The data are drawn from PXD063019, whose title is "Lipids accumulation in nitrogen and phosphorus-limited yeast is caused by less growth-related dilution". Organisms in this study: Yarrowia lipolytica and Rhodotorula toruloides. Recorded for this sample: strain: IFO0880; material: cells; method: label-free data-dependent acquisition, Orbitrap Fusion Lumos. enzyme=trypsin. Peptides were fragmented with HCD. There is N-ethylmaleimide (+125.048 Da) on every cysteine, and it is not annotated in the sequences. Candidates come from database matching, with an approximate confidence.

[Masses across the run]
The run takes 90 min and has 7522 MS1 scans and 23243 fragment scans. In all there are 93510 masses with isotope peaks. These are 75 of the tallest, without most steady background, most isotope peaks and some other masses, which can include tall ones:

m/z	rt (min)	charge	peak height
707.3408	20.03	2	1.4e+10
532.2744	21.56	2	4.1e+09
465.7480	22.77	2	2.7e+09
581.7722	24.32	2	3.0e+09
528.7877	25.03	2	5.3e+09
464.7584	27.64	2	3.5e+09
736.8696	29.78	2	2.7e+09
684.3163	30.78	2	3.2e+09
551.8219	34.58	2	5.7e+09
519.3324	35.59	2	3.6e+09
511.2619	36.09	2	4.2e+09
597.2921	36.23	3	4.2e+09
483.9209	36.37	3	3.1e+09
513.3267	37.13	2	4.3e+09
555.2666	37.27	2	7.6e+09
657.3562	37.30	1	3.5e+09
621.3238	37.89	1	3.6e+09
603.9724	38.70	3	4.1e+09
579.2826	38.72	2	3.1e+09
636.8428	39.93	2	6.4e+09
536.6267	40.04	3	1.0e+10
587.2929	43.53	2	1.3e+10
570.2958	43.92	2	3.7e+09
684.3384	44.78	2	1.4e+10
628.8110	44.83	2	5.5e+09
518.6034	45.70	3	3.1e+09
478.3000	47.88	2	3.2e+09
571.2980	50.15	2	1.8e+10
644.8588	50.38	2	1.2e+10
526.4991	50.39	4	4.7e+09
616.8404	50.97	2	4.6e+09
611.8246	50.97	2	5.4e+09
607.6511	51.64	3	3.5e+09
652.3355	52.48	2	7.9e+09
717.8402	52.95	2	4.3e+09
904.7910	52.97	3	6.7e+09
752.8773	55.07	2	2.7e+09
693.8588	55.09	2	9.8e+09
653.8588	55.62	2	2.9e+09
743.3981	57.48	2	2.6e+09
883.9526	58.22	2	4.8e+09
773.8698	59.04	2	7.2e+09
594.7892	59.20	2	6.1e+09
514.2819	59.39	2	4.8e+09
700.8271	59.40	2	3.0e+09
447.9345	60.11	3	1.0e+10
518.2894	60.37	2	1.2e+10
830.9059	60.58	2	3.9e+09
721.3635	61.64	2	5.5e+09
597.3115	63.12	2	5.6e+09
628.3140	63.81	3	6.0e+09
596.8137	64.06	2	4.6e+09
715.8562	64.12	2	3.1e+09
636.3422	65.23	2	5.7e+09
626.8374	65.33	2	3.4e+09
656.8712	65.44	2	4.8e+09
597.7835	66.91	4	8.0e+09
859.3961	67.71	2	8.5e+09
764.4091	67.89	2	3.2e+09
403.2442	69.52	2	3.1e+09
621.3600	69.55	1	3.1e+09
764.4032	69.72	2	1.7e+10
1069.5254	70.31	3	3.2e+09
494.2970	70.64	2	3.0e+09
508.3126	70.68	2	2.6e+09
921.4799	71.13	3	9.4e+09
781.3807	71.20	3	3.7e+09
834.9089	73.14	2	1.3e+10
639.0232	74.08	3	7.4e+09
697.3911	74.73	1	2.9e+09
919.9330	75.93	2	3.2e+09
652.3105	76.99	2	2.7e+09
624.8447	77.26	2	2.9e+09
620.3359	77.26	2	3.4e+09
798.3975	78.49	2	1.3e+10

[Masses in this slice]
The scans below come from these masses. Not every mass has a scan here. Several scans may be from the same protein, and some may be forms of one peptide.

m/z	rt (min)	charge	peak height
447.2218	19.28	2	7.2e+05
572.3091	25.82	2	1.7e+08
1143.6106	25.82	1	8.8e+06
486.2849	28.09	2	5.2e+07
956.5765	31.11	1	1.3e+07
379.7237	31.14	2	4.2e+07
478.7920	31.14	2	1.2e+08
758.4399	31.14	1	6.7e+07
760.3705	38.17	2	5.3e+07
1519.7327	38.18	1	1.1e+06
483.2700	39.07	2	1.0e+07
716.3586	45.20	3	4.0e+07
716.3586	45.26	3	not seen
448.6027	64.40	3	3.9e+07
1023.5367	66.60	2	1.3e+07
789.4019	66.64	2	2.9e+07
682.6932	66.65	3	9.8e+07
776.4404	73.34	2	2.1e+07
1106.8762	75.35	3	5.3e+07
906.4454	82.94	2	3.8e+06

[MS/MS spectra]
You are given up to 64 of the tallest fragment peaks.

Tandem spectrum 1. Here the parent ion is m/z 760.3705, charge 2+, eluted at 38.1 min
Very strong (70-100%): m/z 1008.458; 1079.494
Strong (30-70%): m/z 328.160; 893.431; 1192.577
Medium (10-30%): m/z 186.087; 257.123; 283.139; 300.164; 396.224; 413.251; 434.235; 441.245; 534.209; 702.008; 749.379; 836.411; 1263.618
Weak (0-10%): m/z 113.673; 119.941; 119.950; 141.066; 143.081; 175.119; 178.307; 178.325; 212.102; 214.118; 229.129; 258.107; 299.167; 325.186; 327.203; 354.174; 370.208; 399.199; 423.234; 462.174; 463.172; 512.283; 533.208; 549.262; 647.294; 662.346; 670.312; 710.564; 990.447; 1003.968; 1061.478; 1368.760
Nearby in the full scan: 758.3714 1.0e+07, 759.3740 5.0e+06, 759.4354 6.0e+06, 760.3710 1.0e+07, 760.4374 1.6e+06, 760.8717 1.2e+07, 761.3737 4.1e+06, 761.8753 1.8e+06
Peak labels:
y1 +R 175.119
y4 +GTT 434.235
y5 +D 549.262
y6 +I 662.346
y7 +S 749.379
y8 +S 836.411
y9 +G 893.431
y10 +D 1008.458
y11 +A 1079.494
y12 +L 1192.577
y13 +A 1263.618
b3 +GGA 186.087
b4 +A 257.123
b5 +A 328.160
b6 +L 441.245
b7 +A 512.283
y10-H2O 990.447
y11-H2O 1061.478
b6-H2O 423.234
a4 229.129
a5 300.164
a6 413.251
int(AA) 143.081
int(AAA) 214.118
int(AAAL) 327.203
Match: GGAAALADGSSIDGTTR (high)
Source protein: Cyclin-dependent protein kinase inhibitor (FGENESH: predicted gene_7.247, A0A0K3CLC3)

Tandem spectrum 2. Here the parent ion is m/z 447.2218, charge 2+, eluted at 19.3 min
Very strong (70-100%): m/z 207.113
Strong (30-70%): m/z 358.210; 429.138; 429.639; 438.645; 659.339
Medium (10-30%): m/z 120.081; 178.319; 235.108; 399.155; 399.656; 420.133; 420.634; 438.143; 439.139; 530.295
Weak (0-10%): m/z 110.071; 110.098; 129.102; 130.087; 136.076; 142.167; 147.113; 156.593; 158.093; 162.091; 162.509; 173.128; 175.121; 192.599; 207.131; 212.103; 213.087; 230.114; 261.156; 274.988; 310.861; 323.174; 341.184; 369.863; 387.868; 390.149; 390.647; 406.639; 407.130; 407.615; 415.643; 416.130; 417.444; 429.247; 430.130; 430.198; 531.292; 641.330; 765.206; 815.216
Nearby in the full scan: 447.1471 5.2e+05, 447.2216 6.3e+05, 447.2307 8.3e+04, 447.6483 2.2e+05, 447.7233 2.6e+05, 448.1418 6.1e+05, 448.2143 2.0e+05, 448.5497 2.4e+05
Peak labels:
y1 +K 147.113
y2 +N 261.156
y3 +P 358.210
y4 +A 429.247
y5 +T 530.295
y6 +E 659.339
b2 +SF 235.108
y1-H2O 129.102
y1-NH3 130.087
y3-NH3 341.184
y6-H2O 641.330
a2 207.113
Imm-F 120.081
Match: SFETAPNK (high)
Source protein: fumarate hydratase (FGENESH: predicted gene_5.217, A0A0K3CHZ0)

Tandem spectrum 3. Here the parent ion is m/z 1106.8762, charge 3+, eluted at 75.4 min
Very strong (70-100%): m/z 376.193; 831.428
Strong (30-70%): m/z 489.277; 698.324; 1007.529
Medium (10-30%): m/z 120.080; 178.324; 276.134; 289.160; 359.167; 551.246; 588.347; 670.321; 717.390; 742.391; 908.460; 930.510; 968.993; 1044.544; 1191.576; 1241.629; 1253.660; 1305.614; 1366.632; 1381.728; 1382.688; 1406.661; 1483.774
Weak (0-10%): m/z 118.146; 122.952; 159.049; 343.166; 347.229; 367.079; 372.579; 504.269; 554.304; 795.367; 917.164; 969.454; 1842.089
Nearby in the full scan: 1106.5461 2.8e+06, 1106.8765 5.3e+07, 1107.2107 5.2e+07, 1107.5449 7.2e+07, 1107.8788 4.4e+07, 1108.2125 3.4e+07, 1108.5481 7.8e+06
Peak labels:
y2 +NR 289.160
y3 +S 376.193
y4 +I 489.277
y5 +V 588.347
y6 +E 717.390
y7 +N 831.428
y8 +V 930.510
y9 +N 1044.544
y10 +M(+15.99) 1191.576
y11 +N 1305.614
y12 +T 1406.661
y18 2+ 969.454
b5 2+ 276.134
b6 +F 698.324
b7 +P 795.367
b8 +L 908.460
b9 +V 1007.529
b9 2+ 504.269
b11 +VF 1253.660
b12 +Q 1381.728
y3-NH3 359.167
y11-CH4SO 1241.629
Imm-F 120.080
Match: IGQDHFPLVVFQTGSGTQTNM(+15.99)NVNEVISNR (high)
Source protein: fumarate hydratase (FGENESH: predicted gene_5.217, A0A0K3CHZ0)

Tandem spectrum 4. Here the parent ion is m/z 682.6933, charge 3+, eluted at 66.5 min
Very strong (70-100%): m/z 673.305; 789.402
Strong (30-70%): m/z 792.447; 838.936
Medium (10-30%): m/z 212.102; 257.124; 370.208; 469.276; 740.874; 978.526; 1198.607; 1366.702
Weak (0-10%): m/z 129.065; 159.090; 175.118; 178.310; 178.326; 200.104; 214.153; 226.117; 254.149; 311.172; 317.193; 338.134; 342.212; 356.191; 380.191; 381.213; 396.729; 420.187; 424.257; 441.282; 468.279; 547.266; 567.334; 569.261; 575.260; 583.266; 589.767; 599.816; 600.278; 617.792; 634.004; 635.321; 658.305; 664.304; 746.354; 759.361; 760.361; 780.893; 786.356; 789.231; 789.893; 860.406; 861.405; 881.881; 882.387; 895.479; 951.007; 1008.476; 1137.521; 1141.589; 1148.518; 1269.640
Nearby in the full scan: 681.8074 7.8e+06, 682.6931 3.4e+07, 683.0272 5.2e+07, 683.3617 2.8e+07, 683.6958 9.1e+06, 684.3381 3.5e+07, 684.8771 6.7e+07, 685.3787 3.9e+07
Peak labels:
y1 +R 175.118
y3 +AA 317.193
y5 +HL 567.334
y7 +PQ 792.447
y7 2+ 396.729
y8 +W 978.526
y9 +Y 1141.589
y10 +G 1198.607
y10 2+ 599.816
y11 +A 1269.640
y11 2+ 635.321
y12 +P 1366.702
y13 2+ +N 740.874
y14 2+ +P 789.402
y15 2+ +V 838.936
y16 2+ +I 895.479
b2 +GA 129.065
b3 +Q 257.124
b4 +I 370.208
b5 +V 469.276
y14-NH3 2+ 780.893
a4 342.212
a5 441.282
int(AQ) 200.104
int(PN) 212.102
int(PQ) 226.117
int(VPN) 311.172
int(PNPA) 380.191
int(IVPN) 424.257
int(YWPQ) 575.260
int(PNPAGY) 600.278
Imm-W 159.090
Match: GAQIVPNPAGYWPQHLAAR (high)
Source protein: Cyclin-dependent protein kinase inhibitor (FGENESH: predicted gene_7.247, A0A0K3CLC3)

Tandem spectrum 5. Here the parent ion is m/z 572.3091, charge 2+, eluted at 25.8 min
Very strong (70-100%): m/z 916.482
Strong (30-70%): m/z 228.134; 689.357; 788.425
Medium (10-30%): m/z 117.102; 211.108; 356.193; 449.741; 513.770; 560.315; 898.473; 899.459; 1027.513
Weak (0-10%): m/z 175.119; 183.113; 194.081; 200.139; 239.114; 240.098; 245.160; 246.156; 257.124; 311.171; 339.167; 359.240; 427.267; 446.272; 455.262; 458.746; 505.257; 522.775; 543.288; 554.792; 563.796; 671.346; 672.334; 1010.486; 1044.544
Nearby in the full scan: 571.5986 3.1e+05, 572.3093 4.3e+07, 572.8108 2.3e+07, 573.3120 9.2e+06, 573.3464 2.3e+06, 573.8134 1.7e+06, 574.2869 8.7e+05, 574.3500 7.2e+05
Peak labels:
y1 +R 175.119
y2 +A 246.156
y3 +I 359.240
y4 +S 446.272
y5 +N 560.315
y6 +E 689.357
y7 +V 788.425
y8 +Q 916.482
y8 2+ 458.746
y9 +Q 1044.544
y9 2+ 522.775
b2 +VQ 228.134
b3 +Q 356.193
b4 +V 455.262
y5-NH3 543.288
y6-H2O 671.346
y6-NH3 672.334
y8-NH3 899.459
y8-H2O 2+ 449.741
y9-NH3 1027.513
y9-H2O 2+ 513.770
b2-NH3 211.108
b3-NH3 339.167
a2 200.139
a4 427.267
precursor-NH3 2+ 563.796
int(QQ) 257.124
Match: VQQVENSIAR (high)
Source protein: fumarate hydratase (FGENESH: predicted gene_5.217, A0A0K3CHZ0)

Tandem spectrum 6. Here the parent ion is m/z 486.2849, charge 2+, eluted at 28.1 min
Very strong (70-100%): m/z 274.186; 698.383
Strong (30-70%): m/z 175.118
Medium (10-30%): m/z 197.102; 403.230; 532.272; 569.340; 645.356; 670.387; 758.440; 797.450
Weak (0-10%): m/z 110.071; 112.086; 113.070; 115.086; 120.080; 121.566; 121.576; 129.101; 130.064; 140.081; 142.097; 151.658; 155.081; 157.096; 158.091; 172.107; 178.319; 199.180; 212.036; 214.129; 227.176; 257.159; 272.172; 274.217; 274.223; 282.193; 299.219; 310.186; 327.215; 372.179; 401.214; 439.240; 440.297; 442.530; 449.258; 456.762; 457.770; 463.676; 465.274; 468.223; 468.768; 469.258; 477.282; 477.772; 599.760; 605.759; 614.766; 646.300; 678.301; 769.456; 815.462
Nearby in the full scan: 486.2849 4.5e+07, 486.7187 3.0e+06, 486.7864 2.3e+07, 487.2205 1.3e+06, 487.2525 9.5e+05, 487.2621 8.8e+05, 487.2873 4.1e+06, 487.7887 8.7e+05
Peak labels:
y1 +R 175.118
y2 +V 274.186
y3 +E 403.230
y4 +E 532.272
y5 +I 645.356
y6 +L 758.440
y7 2+ +R 457.770
b2 +GR 214.129
b3 +L 327.215
b4 +I 440.297
b5 +E 569.340
b6 +E 698.383
b7 +V 797.450
y1-NH3 158.091
y2-NH3 257.159
y7-NH3 2+ 449.258
b2-NH3 197.102
b3-NH3 310.186
a3 299.219
a6 670.387
a7 769.456
precursor-H2O 2+ 477.282
precursor-NH3 2+ 477.772
int(LI-CO) 199.180
int(LI) 227.176
int(IEE) 372.179
Imm-R-NH3 112.086
Match: GRLIEEVR (high)
Source protein: Ribosome assembly factor mrt4 (FGENESH: predicted gene_1.105, A0A0K3C3U1)

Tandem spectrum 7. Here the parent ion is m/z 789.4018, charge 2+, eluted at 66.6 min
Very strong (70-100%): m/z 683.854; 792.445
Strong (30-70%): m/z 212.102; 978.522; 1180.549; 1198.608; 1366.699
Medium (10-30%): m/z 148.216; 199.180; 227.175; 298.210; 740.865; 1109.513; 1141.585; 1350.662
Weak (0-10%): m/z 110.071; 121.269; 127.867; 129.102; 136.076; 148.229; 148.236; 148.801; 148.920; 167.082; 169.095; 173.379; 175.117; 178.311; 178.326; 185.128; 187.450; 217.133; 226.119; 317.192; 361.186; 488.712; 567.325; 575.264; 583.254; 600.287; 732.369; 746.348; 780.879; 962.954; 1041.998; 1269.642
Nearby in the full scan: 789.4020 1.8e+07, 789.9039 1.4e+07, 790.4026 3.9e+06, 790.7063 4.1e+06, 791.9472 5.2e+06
Compared with scan 4, this peptide measures about 468.27 Da lighter. The two peak together, so the shorter may have broken off the longer in the ion source. Recurring here: scan 4's y3, y7, y8, y9, y10, y11, y12 and y13 2+.
Peak labels:
y1 +R 175.117
y3 +AA 317.192
y7 792.445
y8 +W 978.522
y9 +Y 1141.585
y10 +G 1198.608
y11 +A 1269.642
y12 +P 1366.699
y12 2+ 683.854
y13 2+ +N 740.865
b2 +PN 212.102
b6-NH3 583.254
precursor-NH3 2+ 780.879
int(PA) 169.095
int(LA) 185.128
int(PQ) 226.119
Imm-H 110.071
Imm-Y 136.076
Match: PNPAGYWPQHLAAR (high)
Source protein: Cyclin-dependent protein kinase inhibitor (FGENESH: predicted gene_7.247, A0A0K3CLC3)

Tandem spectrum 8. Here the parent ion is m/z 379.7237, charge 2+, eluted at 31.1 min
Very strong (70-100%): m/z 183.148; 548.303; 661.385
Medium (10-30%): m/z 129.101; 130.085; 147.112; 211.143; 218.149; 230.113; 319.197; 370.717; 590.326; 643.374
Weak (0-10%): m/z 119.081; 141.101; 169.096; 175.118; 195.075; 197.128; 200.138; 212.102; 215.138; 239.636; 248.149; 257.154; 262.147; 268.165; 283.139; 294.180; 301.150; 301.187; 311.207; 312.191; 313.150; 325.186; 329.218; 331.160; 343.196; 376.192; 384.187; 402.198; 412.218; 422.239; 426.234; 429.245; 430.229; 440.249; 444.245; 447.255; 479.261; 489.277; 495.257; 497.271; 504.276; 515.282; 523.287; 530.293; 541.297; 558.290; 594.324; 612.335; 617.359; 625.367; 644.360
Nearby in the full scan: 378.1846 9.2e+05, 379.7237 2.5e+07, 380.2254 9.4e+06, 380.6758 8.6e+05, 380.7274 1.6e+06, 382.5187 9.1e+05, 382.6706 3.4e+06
Peak labels:
y1 +K 147.112
y2 +A 218.149
y3 +T 319.197
y4 +Q 447.255
y5 +T 548.303
y6 +L 661.385
b2 +PL 211.143
b3 +T 312.191
b4 +Q 440.249
b5 +T 541.297
b6 +A 612.335
y1-H2O 129.101
y1-NH3 130.085
y2-H2O 200.138
y3-H2O 301.187
y4-H2O 429.245
y4-NH3 430.229
y5-H2O 530.293
y6-H2O 643.374
y6-NH3 644.360
b3-H2O 294.180
b4-H2O 422.239
b5-H2O 523.287
b6-H2O 594.324
a2 183.148
precursor-H2O 2+ 370.717
int(LT-H2O) 197.128
int(TQ-H2O) 212.102
int(LT) 215.138
int(TQ) 230.113
int(QTA-H2O) 283.139
int(QTA) 301.150
int(TQT-H2O) 313.150
int(LTQ-H2O) 325.186
int(TQT) 331.160
int(LTQ) 343.196
int(TQTA) 402.198
int(LTQT) 444.245
Match: PLTQTAK (high)
Source protein: Ribosome assembly factor mrt4 (FGENESH: predicted gene_1.105, A0A0K3C3U1)

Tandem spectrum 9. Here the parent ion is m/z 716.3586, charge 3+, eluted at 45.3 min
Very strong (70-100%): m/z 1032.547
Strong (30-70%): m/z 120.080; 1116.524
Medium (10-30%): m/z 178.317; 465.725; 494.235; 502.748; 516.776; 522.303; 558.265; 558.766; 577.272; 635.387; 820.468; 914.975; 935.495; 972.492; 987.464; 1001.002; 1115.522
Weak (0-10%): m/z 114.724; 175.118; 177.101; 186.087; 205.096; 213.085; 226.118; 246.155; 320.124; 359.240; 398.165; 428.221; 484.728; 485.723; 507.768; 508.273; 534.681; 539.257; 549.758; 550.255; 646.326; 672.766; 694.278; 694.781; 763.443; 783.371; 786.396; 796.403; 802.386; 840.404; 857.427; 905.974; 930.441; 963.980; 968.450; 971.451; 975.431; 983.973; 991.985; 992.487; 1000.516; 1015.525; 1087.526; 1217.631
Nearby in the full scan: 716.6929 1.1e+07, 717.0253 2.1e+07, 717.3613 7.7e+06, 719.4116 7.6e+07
Peak labels:
y1 +R 175.118
y2 +A 246.155
y3 +L 359.240
y4 +Y 522.303
y5 +L 635.387
y6 +Q 763.443
y7 +G 820.468
y8 +D 935.495
y9 +P 1032.547
y9 2+ 516.776
y11 +GQ 1217.631
b2 +FG 205.096
b3 +D 320.124
b5 +TR 577.272
b7 +PQ 802.386
b8 +Q 930.441
b8 2+ 465.725
b9 +G 987.464
b9 2+ 494.235
b10 +Q 1115.522
b10 2+ 558.265
y9-NH3 1015.525
y9-H2O 2+ 507.768
y18-NH3 2+ 991.985
b9-NH3 2+ 485.723
a2 177.101
a10 1087.526
int(QG) 186.087
int(PD) 213.085
int(PQ) 226.118
int(GQPD) 398.165
int(PQQGQ) 539.257
Imm-F 120.080
y9-H2O 2+ 13C 508.273
b10 2+ 13C 558.766
y18-NH3 2+ 13C 992.487
b10 13C 1116.524
Match: FGDTRPQQGQPDGQLYLAR (high)
Source protein: Cyclin-dependent protein kinase inhibitor (FGENESH: predicted gene_7.247, A0A0K3CLC3)

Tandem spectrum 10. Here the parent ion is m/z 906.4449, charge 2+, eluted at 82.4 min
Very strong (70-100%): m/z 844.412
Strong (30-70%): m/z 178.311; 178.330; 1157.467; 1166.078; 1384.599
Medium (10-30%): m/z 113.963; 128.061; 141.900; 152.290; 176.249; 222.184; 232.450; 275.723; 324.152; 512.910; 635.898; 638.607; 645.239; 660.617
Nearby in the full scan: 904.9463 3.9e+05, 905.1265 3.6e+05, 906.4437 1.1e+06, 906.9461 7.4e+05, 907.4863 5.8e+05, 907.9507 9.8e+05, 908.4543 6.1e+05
Peak labels: none
Match: unassigned

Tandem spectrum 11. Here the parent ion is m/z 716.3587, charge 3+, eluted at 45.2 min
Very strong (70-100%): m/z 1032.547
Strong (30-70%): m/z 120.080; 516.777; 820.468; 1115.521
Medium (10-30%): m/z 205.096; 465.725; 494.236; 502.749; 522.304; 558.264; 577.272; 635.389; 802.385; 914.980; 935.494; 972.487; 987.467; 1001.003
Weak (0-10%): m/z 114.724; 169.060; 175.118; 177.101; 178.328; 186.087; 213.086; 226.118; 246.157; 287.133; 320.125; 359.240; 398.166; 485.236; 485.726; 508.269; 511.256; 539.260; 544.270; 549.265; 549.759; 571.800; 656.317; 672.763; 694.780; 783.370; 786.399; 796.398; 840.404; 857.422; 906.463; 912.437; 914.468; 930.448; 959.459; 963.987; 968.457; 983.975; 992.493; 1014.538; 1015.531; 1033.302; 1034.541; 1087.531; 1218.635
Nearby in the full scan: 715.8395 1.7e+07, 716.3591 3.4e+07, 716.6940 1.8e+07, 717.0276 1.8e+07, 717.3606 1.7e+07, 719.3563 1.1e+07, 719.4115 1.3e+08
The same precursor as scan 9 and at about the same time. Shared peaks include that scan's y2, y3, y4, y5, y7, y8, y9 and y9 2+.
Peak labels:
y1 +R 175.118
y2 +A 246.157
y3 +L 359.240
y4 +Y 522.304
y5 +L 635.389
y7 +GQ 820.468
y8 +D 935.494
y9 +P 1032.547
y9 2+ 516.777
y16 2+ 914.468
b2 +FG 205.096
b3 +D 320.125
b5 +TR 577.272
b7 +PQ 802.385
b8 +Q 930.448
b8 2+ 465.725
b9 +G 987.467
b9 2+ 494.236
b10 +Q 1115.521
b10 2+ 558.264
y9-H2O 1014.538
y9-NH3 2+ 508.269
y10-H2O 2+ 571.800
b6-H2O 656.317
b8-H2O 912.437
b9-H2O 2+ 485.236
b9-NH3 2+ 485.726
b10-H2O 2+ 549.265
a2 177.101
a10 1087.531
int(QG) 186.087
int(PD) 213.086
int(PQ) 226.118
int(GQPD) 398.166
int(PQQGQ) 539.260
Imm-F 120.080
Match: FGDTRPQQGQPDGQLYLAR (high)
Source protein: Cyclin-dependent protein kinase inhibitor (FGENESH: predicted gene_7.247, A0A0K3CLC3)

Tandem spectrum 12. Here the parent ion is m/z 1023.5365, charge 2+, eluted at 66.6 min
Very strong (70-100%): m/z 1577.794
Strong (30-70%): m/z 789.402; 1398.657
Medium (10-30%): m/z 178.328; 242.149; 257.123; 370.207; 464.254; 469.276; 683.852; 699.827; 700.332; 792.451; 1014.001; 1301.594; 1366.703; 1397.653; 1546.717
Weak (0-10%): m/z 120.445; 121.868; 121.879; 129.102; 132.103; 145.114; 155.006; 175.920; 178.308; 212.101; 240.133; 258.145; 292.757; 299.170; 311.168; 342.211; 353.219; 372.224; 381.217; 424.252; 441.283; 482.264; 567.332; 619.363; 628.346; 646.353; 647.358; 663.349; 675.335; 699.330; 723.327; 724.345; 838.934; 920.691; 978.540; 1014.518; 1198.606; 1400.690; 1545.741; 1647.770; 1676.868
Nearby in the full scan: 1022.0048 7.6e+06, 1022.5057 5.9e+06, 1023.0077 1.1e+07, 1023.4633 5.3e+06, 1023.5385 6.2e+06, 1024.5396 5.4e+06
Same neutral mass as scan 4, in a different charge state and at about the same time. Shared peaks include scan 4's b4, b5, y5, y7, y10, y12, y14 2+ and y15 2+.
Peak labels:
y5 567.332
y7 +PQ 792.451
y10 +GYW 1198.606
y12 +PA 1366.703
y12 2+ 683.852
y14 +PN 1577.794
y14 2+ 789.402
y15 +V 1676.868
y15 2+ 838.934
b3 +GAQ 257.123
b4 +I 370.207
b5 +V 469.276
y12-NH3 2+ 675.335
b7-NH3 663.349
a4 342.211
a5 441.283
precursor-H2O 2+ 1014.518
int(PN) 212.101
int(QI) 242.149
int(IVPN) 424.252
Match: GAQIVPNPAGYWPQHLAAR (fairly high)
Source protein: Cyclin-dependent protein kinase inhibitor (FGENESH: predicted gene_7.247, A0A0K3CLC3)

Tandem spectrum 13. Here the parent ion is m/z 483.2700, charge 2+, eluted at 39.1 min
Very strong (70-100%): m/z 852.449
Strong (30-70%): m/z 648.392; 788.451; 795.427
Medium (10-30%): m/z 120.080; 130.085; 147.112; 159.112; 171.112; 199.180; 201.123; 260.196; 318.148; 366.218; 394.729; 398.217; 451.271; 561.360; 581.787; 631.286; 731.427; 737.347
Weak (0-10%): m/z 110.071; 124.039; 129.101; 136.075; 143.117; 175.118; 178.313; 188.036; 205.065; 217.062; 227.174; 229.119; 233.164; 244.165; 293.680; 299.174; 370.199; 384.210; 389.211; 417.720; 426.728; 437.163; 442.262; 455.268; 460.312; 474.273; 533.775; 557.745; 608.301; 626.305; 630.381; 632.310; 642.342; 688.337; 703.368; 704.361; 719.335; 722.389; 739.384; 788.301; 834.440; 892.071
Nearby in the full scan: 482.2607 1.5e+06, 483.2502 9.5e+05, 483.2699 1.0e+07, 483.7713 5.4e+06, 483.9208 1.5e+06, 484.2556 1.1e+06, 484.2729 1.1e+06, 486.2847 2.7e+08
Peak labels:
y1 +K 147.112
y2 +L 260.196
y4 +SL 460.312
y5 +T 561.360
y6 +S 648.392
y7 +M(+15.99) 795.427
y7 2+ 398.217
y8 +G 852.449
y8 2+ 426.728
b2 +LG 171.112
b3 +M(+15.99) 318.148
y1-H2O 129.101
y1-NH3 130.085
y6-H2O 630.381
y7-CH4SO 731.427
y7-CH4SO 2+ 366.218
y7-H2O 2+ 389.211
y8-CH4SO 788.451
y8-H2O 834.440
y8-CH4SO 2+ 394.729
y8-H2O 2+ 417.720
b7-CH4SO 642.342
b7-H2O 688.337
a2 143.117
precursor-CH4SO 2+ 451.271
int(LL-CO) 199.180
int(SL) 201.123
int(GM(+15.99)) 205.065
int(LL) 227.174
Match: LGM(+15.99)STSLLK (high)
Source protein: Ribosome assembly factor mrt4 (FGENESH: predicted gene_1.105, A0A0K3C3U1)

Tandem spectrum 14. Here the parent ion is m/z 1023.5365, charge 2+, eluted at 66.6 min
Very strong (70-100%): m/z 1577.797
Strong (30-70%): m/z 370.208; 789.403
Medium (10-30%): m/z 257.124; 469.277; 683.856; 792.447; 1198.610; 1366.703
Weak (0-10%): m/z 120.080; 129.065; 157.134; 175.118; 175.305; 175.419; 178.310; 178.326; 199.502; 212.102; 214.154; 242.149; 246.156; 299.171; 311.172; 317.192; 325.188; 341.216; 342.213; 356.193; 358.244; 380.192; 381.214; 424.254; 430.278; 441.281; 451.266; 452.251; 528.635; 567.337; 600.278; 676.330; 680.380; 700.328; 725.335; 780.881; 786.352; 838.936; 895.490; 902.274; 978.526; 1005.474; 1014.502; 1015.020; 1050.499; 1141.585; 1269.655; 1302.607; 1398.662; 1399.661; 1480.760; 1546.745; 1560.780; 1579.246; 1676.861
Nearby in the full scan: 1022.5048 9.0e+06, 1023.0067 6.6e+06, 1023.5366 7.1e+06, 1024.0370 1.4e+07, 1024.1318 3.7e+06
The same precursor as scan 12 and at about the same time. The peaks in common include scan 12's y7, y10, y12, y12 2+, y14, y14 2+, y15 and y15 2+.
Peak labels:
y1 +R 175.118
y2 +A 246.156
y3 +A 317.192
y4 +L 430.278
y5 +H 567.337
y7 +PQ 792.447
y8 +W 978.526
y9 +Y 1141.585
y10 +G 1198.610
y11 +A 1269.655
y12 +P 1366.703
y12 2+ 683.856
y13 +N 1480.760
y14 +P 1577.797
y14 2+ 789.403
y15 +V 1676.861
y15 2+ 838.936
b2 +GA 129.065
b3 +Q 257.124
b4 +I 370.208
b5 +V 469.277
b7 +PN 680.380
y14-NH3 1560.780
y14-NH3 2+ 780.881
b5-H2O 451.266
b5-NH3 452.251
a4 342.213
a5 441.281
precursor-NH3 2+ 1015.020
int(PN) 212.102
int(QI-CO) 214.154
int(QI) 242.149
int(VPN) 311.172
int(QIV) 341.216
int(PNPA) 380.192
int(IVPN) 424.254
int(PNPAGY) 600.278
Match: GAQIVPNPAGYWPQHLAAR (high)
Source protein: Cyclin-dependent protein kinase inhibitor (FGENESH: predicted gene_7.247, A0A0K3CLC3)

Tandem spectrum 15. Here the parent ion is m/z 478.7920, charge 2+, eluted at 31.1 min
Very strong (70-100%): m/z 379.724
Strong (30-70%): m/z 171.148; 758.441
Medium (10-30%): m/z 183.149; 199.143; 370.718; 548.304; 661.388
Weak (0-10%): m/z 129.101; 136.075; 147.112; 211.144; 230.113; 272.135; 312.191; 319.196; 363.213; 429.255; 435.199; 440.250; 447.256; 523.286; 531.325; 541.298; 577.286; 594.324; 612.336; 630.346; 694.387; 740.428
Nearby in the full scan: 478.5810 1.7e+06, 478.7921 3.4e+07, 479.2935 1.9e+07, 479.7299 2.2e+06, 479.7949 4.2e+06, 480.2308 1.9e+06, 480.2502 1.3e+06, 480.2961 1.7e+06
Relative to scan 8, this peptide measures about 198.14 Da heavier. The two peak together, so the shorter may have broken off the longer in the ion source. The peaks in common include that scan's y1, y3, y4, y5 and y6.
Peak labels:
y1 +K 147.112
y3 +TA 319.196
y4 +Q 447.256
y5 +T 548.304
y6 +L 661.388
y7 +P 758.441
y7 2+ 379.724
y8 2+ +V 429.255
b2 +VV 199.143
y1-H2O 129.101
y7-H2O 740.428
y7-H2O 2+ 370.718
a2 171.148
int(PL-CO) 183.149
int(PL) 211.144
int(TQ) 230.113
int(PLT) 312.191
int(PLTQ) 440.250
int(PLTQT) 541.298
int(PLTQTA) 612.336
Match: VVPLTQTAK (high)
Source protein: Ribosome assembly factor mrt4 (FGENESH: predicted gene_1.105, A0A0K3C3U1)

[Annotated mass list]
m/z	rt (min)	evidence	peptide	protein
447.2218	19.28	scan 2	SFETAPNK	fumarate hydratase (A0A0K3CHZ0)
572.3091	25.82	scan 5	VQQVENSIAR	fumarate hydratase (A0A0K3CHZ0)
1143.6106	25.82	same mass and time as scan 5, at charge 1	VQQVENSIAR	fumarate hydratase (A0A0K3CHZ0)
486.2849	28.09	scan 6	GRLIEEVR	Ribosome assembly factor mrt4 (A0A0K3C3U1)
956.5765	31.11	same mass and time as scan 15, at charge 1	VVPLTQTAK	Ribosome assembly factor mrt4 (A0A0K3C3U1)
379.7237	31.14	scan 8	PLTQTAK	Ribosome assembly factor mrt4 (A0A0K3C3U1)
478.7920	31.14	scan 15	VVPLTQTAK	Ribosome assembly factor mrt4 (A0A0K3C3U1)
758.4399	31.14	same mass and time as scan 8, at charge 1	PLTQTAK	Ribosome assembly factor mrt4 (A0A0K3C3U1)
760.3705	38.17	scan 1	GGAAALADGSSIDGTTR	Cyclin-dependent protein kinase inhibitor (A0A0K3CLC3)
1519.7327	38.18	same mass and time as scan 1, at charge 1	GGAAALADGSSIDGTTR	Cyclin-dependent protein kinase inhibitor (A0A0K3CLC3)
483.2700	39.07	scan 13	LGM(+15.99)STSLLK	Ribosome assembly factor mrt4 (A0A0K3C3U1)
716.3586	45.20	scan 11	FGDTRPQQGQPDGQLYLAR	Cyclin-dependent protein kinase inhibitor (A0A0K3CLC3)
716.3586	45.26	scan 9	FGDTRPQQGQPDGQLYLAR	Cyclin-dependent protein kinase inhibitor (A0A0K3CLC3)
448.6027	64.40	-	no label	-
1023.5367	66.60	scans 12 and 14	GAQIVPNPAGYWPQHLAAR	Cyclin-dependent protein kinase inhibitor (A0A0K3CLC3)
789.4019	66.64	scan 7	PNPAGYWPQHLAAR	Cyclin-dependent protein kinase inhibitor (A0A0K3CLC3)
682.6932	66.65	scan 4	GAQIVPNPAGYWPQHLAAR	Cyclin-dependent protein kinase inhibitor (A0A0K3CLC3)
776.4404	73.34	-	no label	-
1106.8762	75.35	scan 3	IGQDHFPLVVFQTGSGTQTNM(+15.99)NVNEVISNR	fumarate hydratase (A0A0K3CHZ0)
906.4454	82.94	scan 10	no label	-

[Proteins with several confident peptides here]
- Scans 1, 4, 7, 9, 11, 12 and 14: 4 peptides of Cyclin-dependent protein kinase inhibitor (FGENESH: predicted gene_7.247, A0A0K3CLC3). These scans cover residues 204-222, 260-276 and 508-526 of its 1137 residues.
- Scans 2, 3 and 5: 3 peptides of fumarate hydratase (FGENESH: predicted gene_5.217, A0A0K3CHZ0). These scans cover residues 96-125, 217-226 and 269-276 of its 477 residues.
- Scans 6, 8, 13 and 15: 4 peptides of Ribosome assembly factor mrt4 (FGENESH: predicted gene_1.105, A0A0K3C3U1). These scans cover residues 9-17, 24-31 and 160-168 of its 229 residues.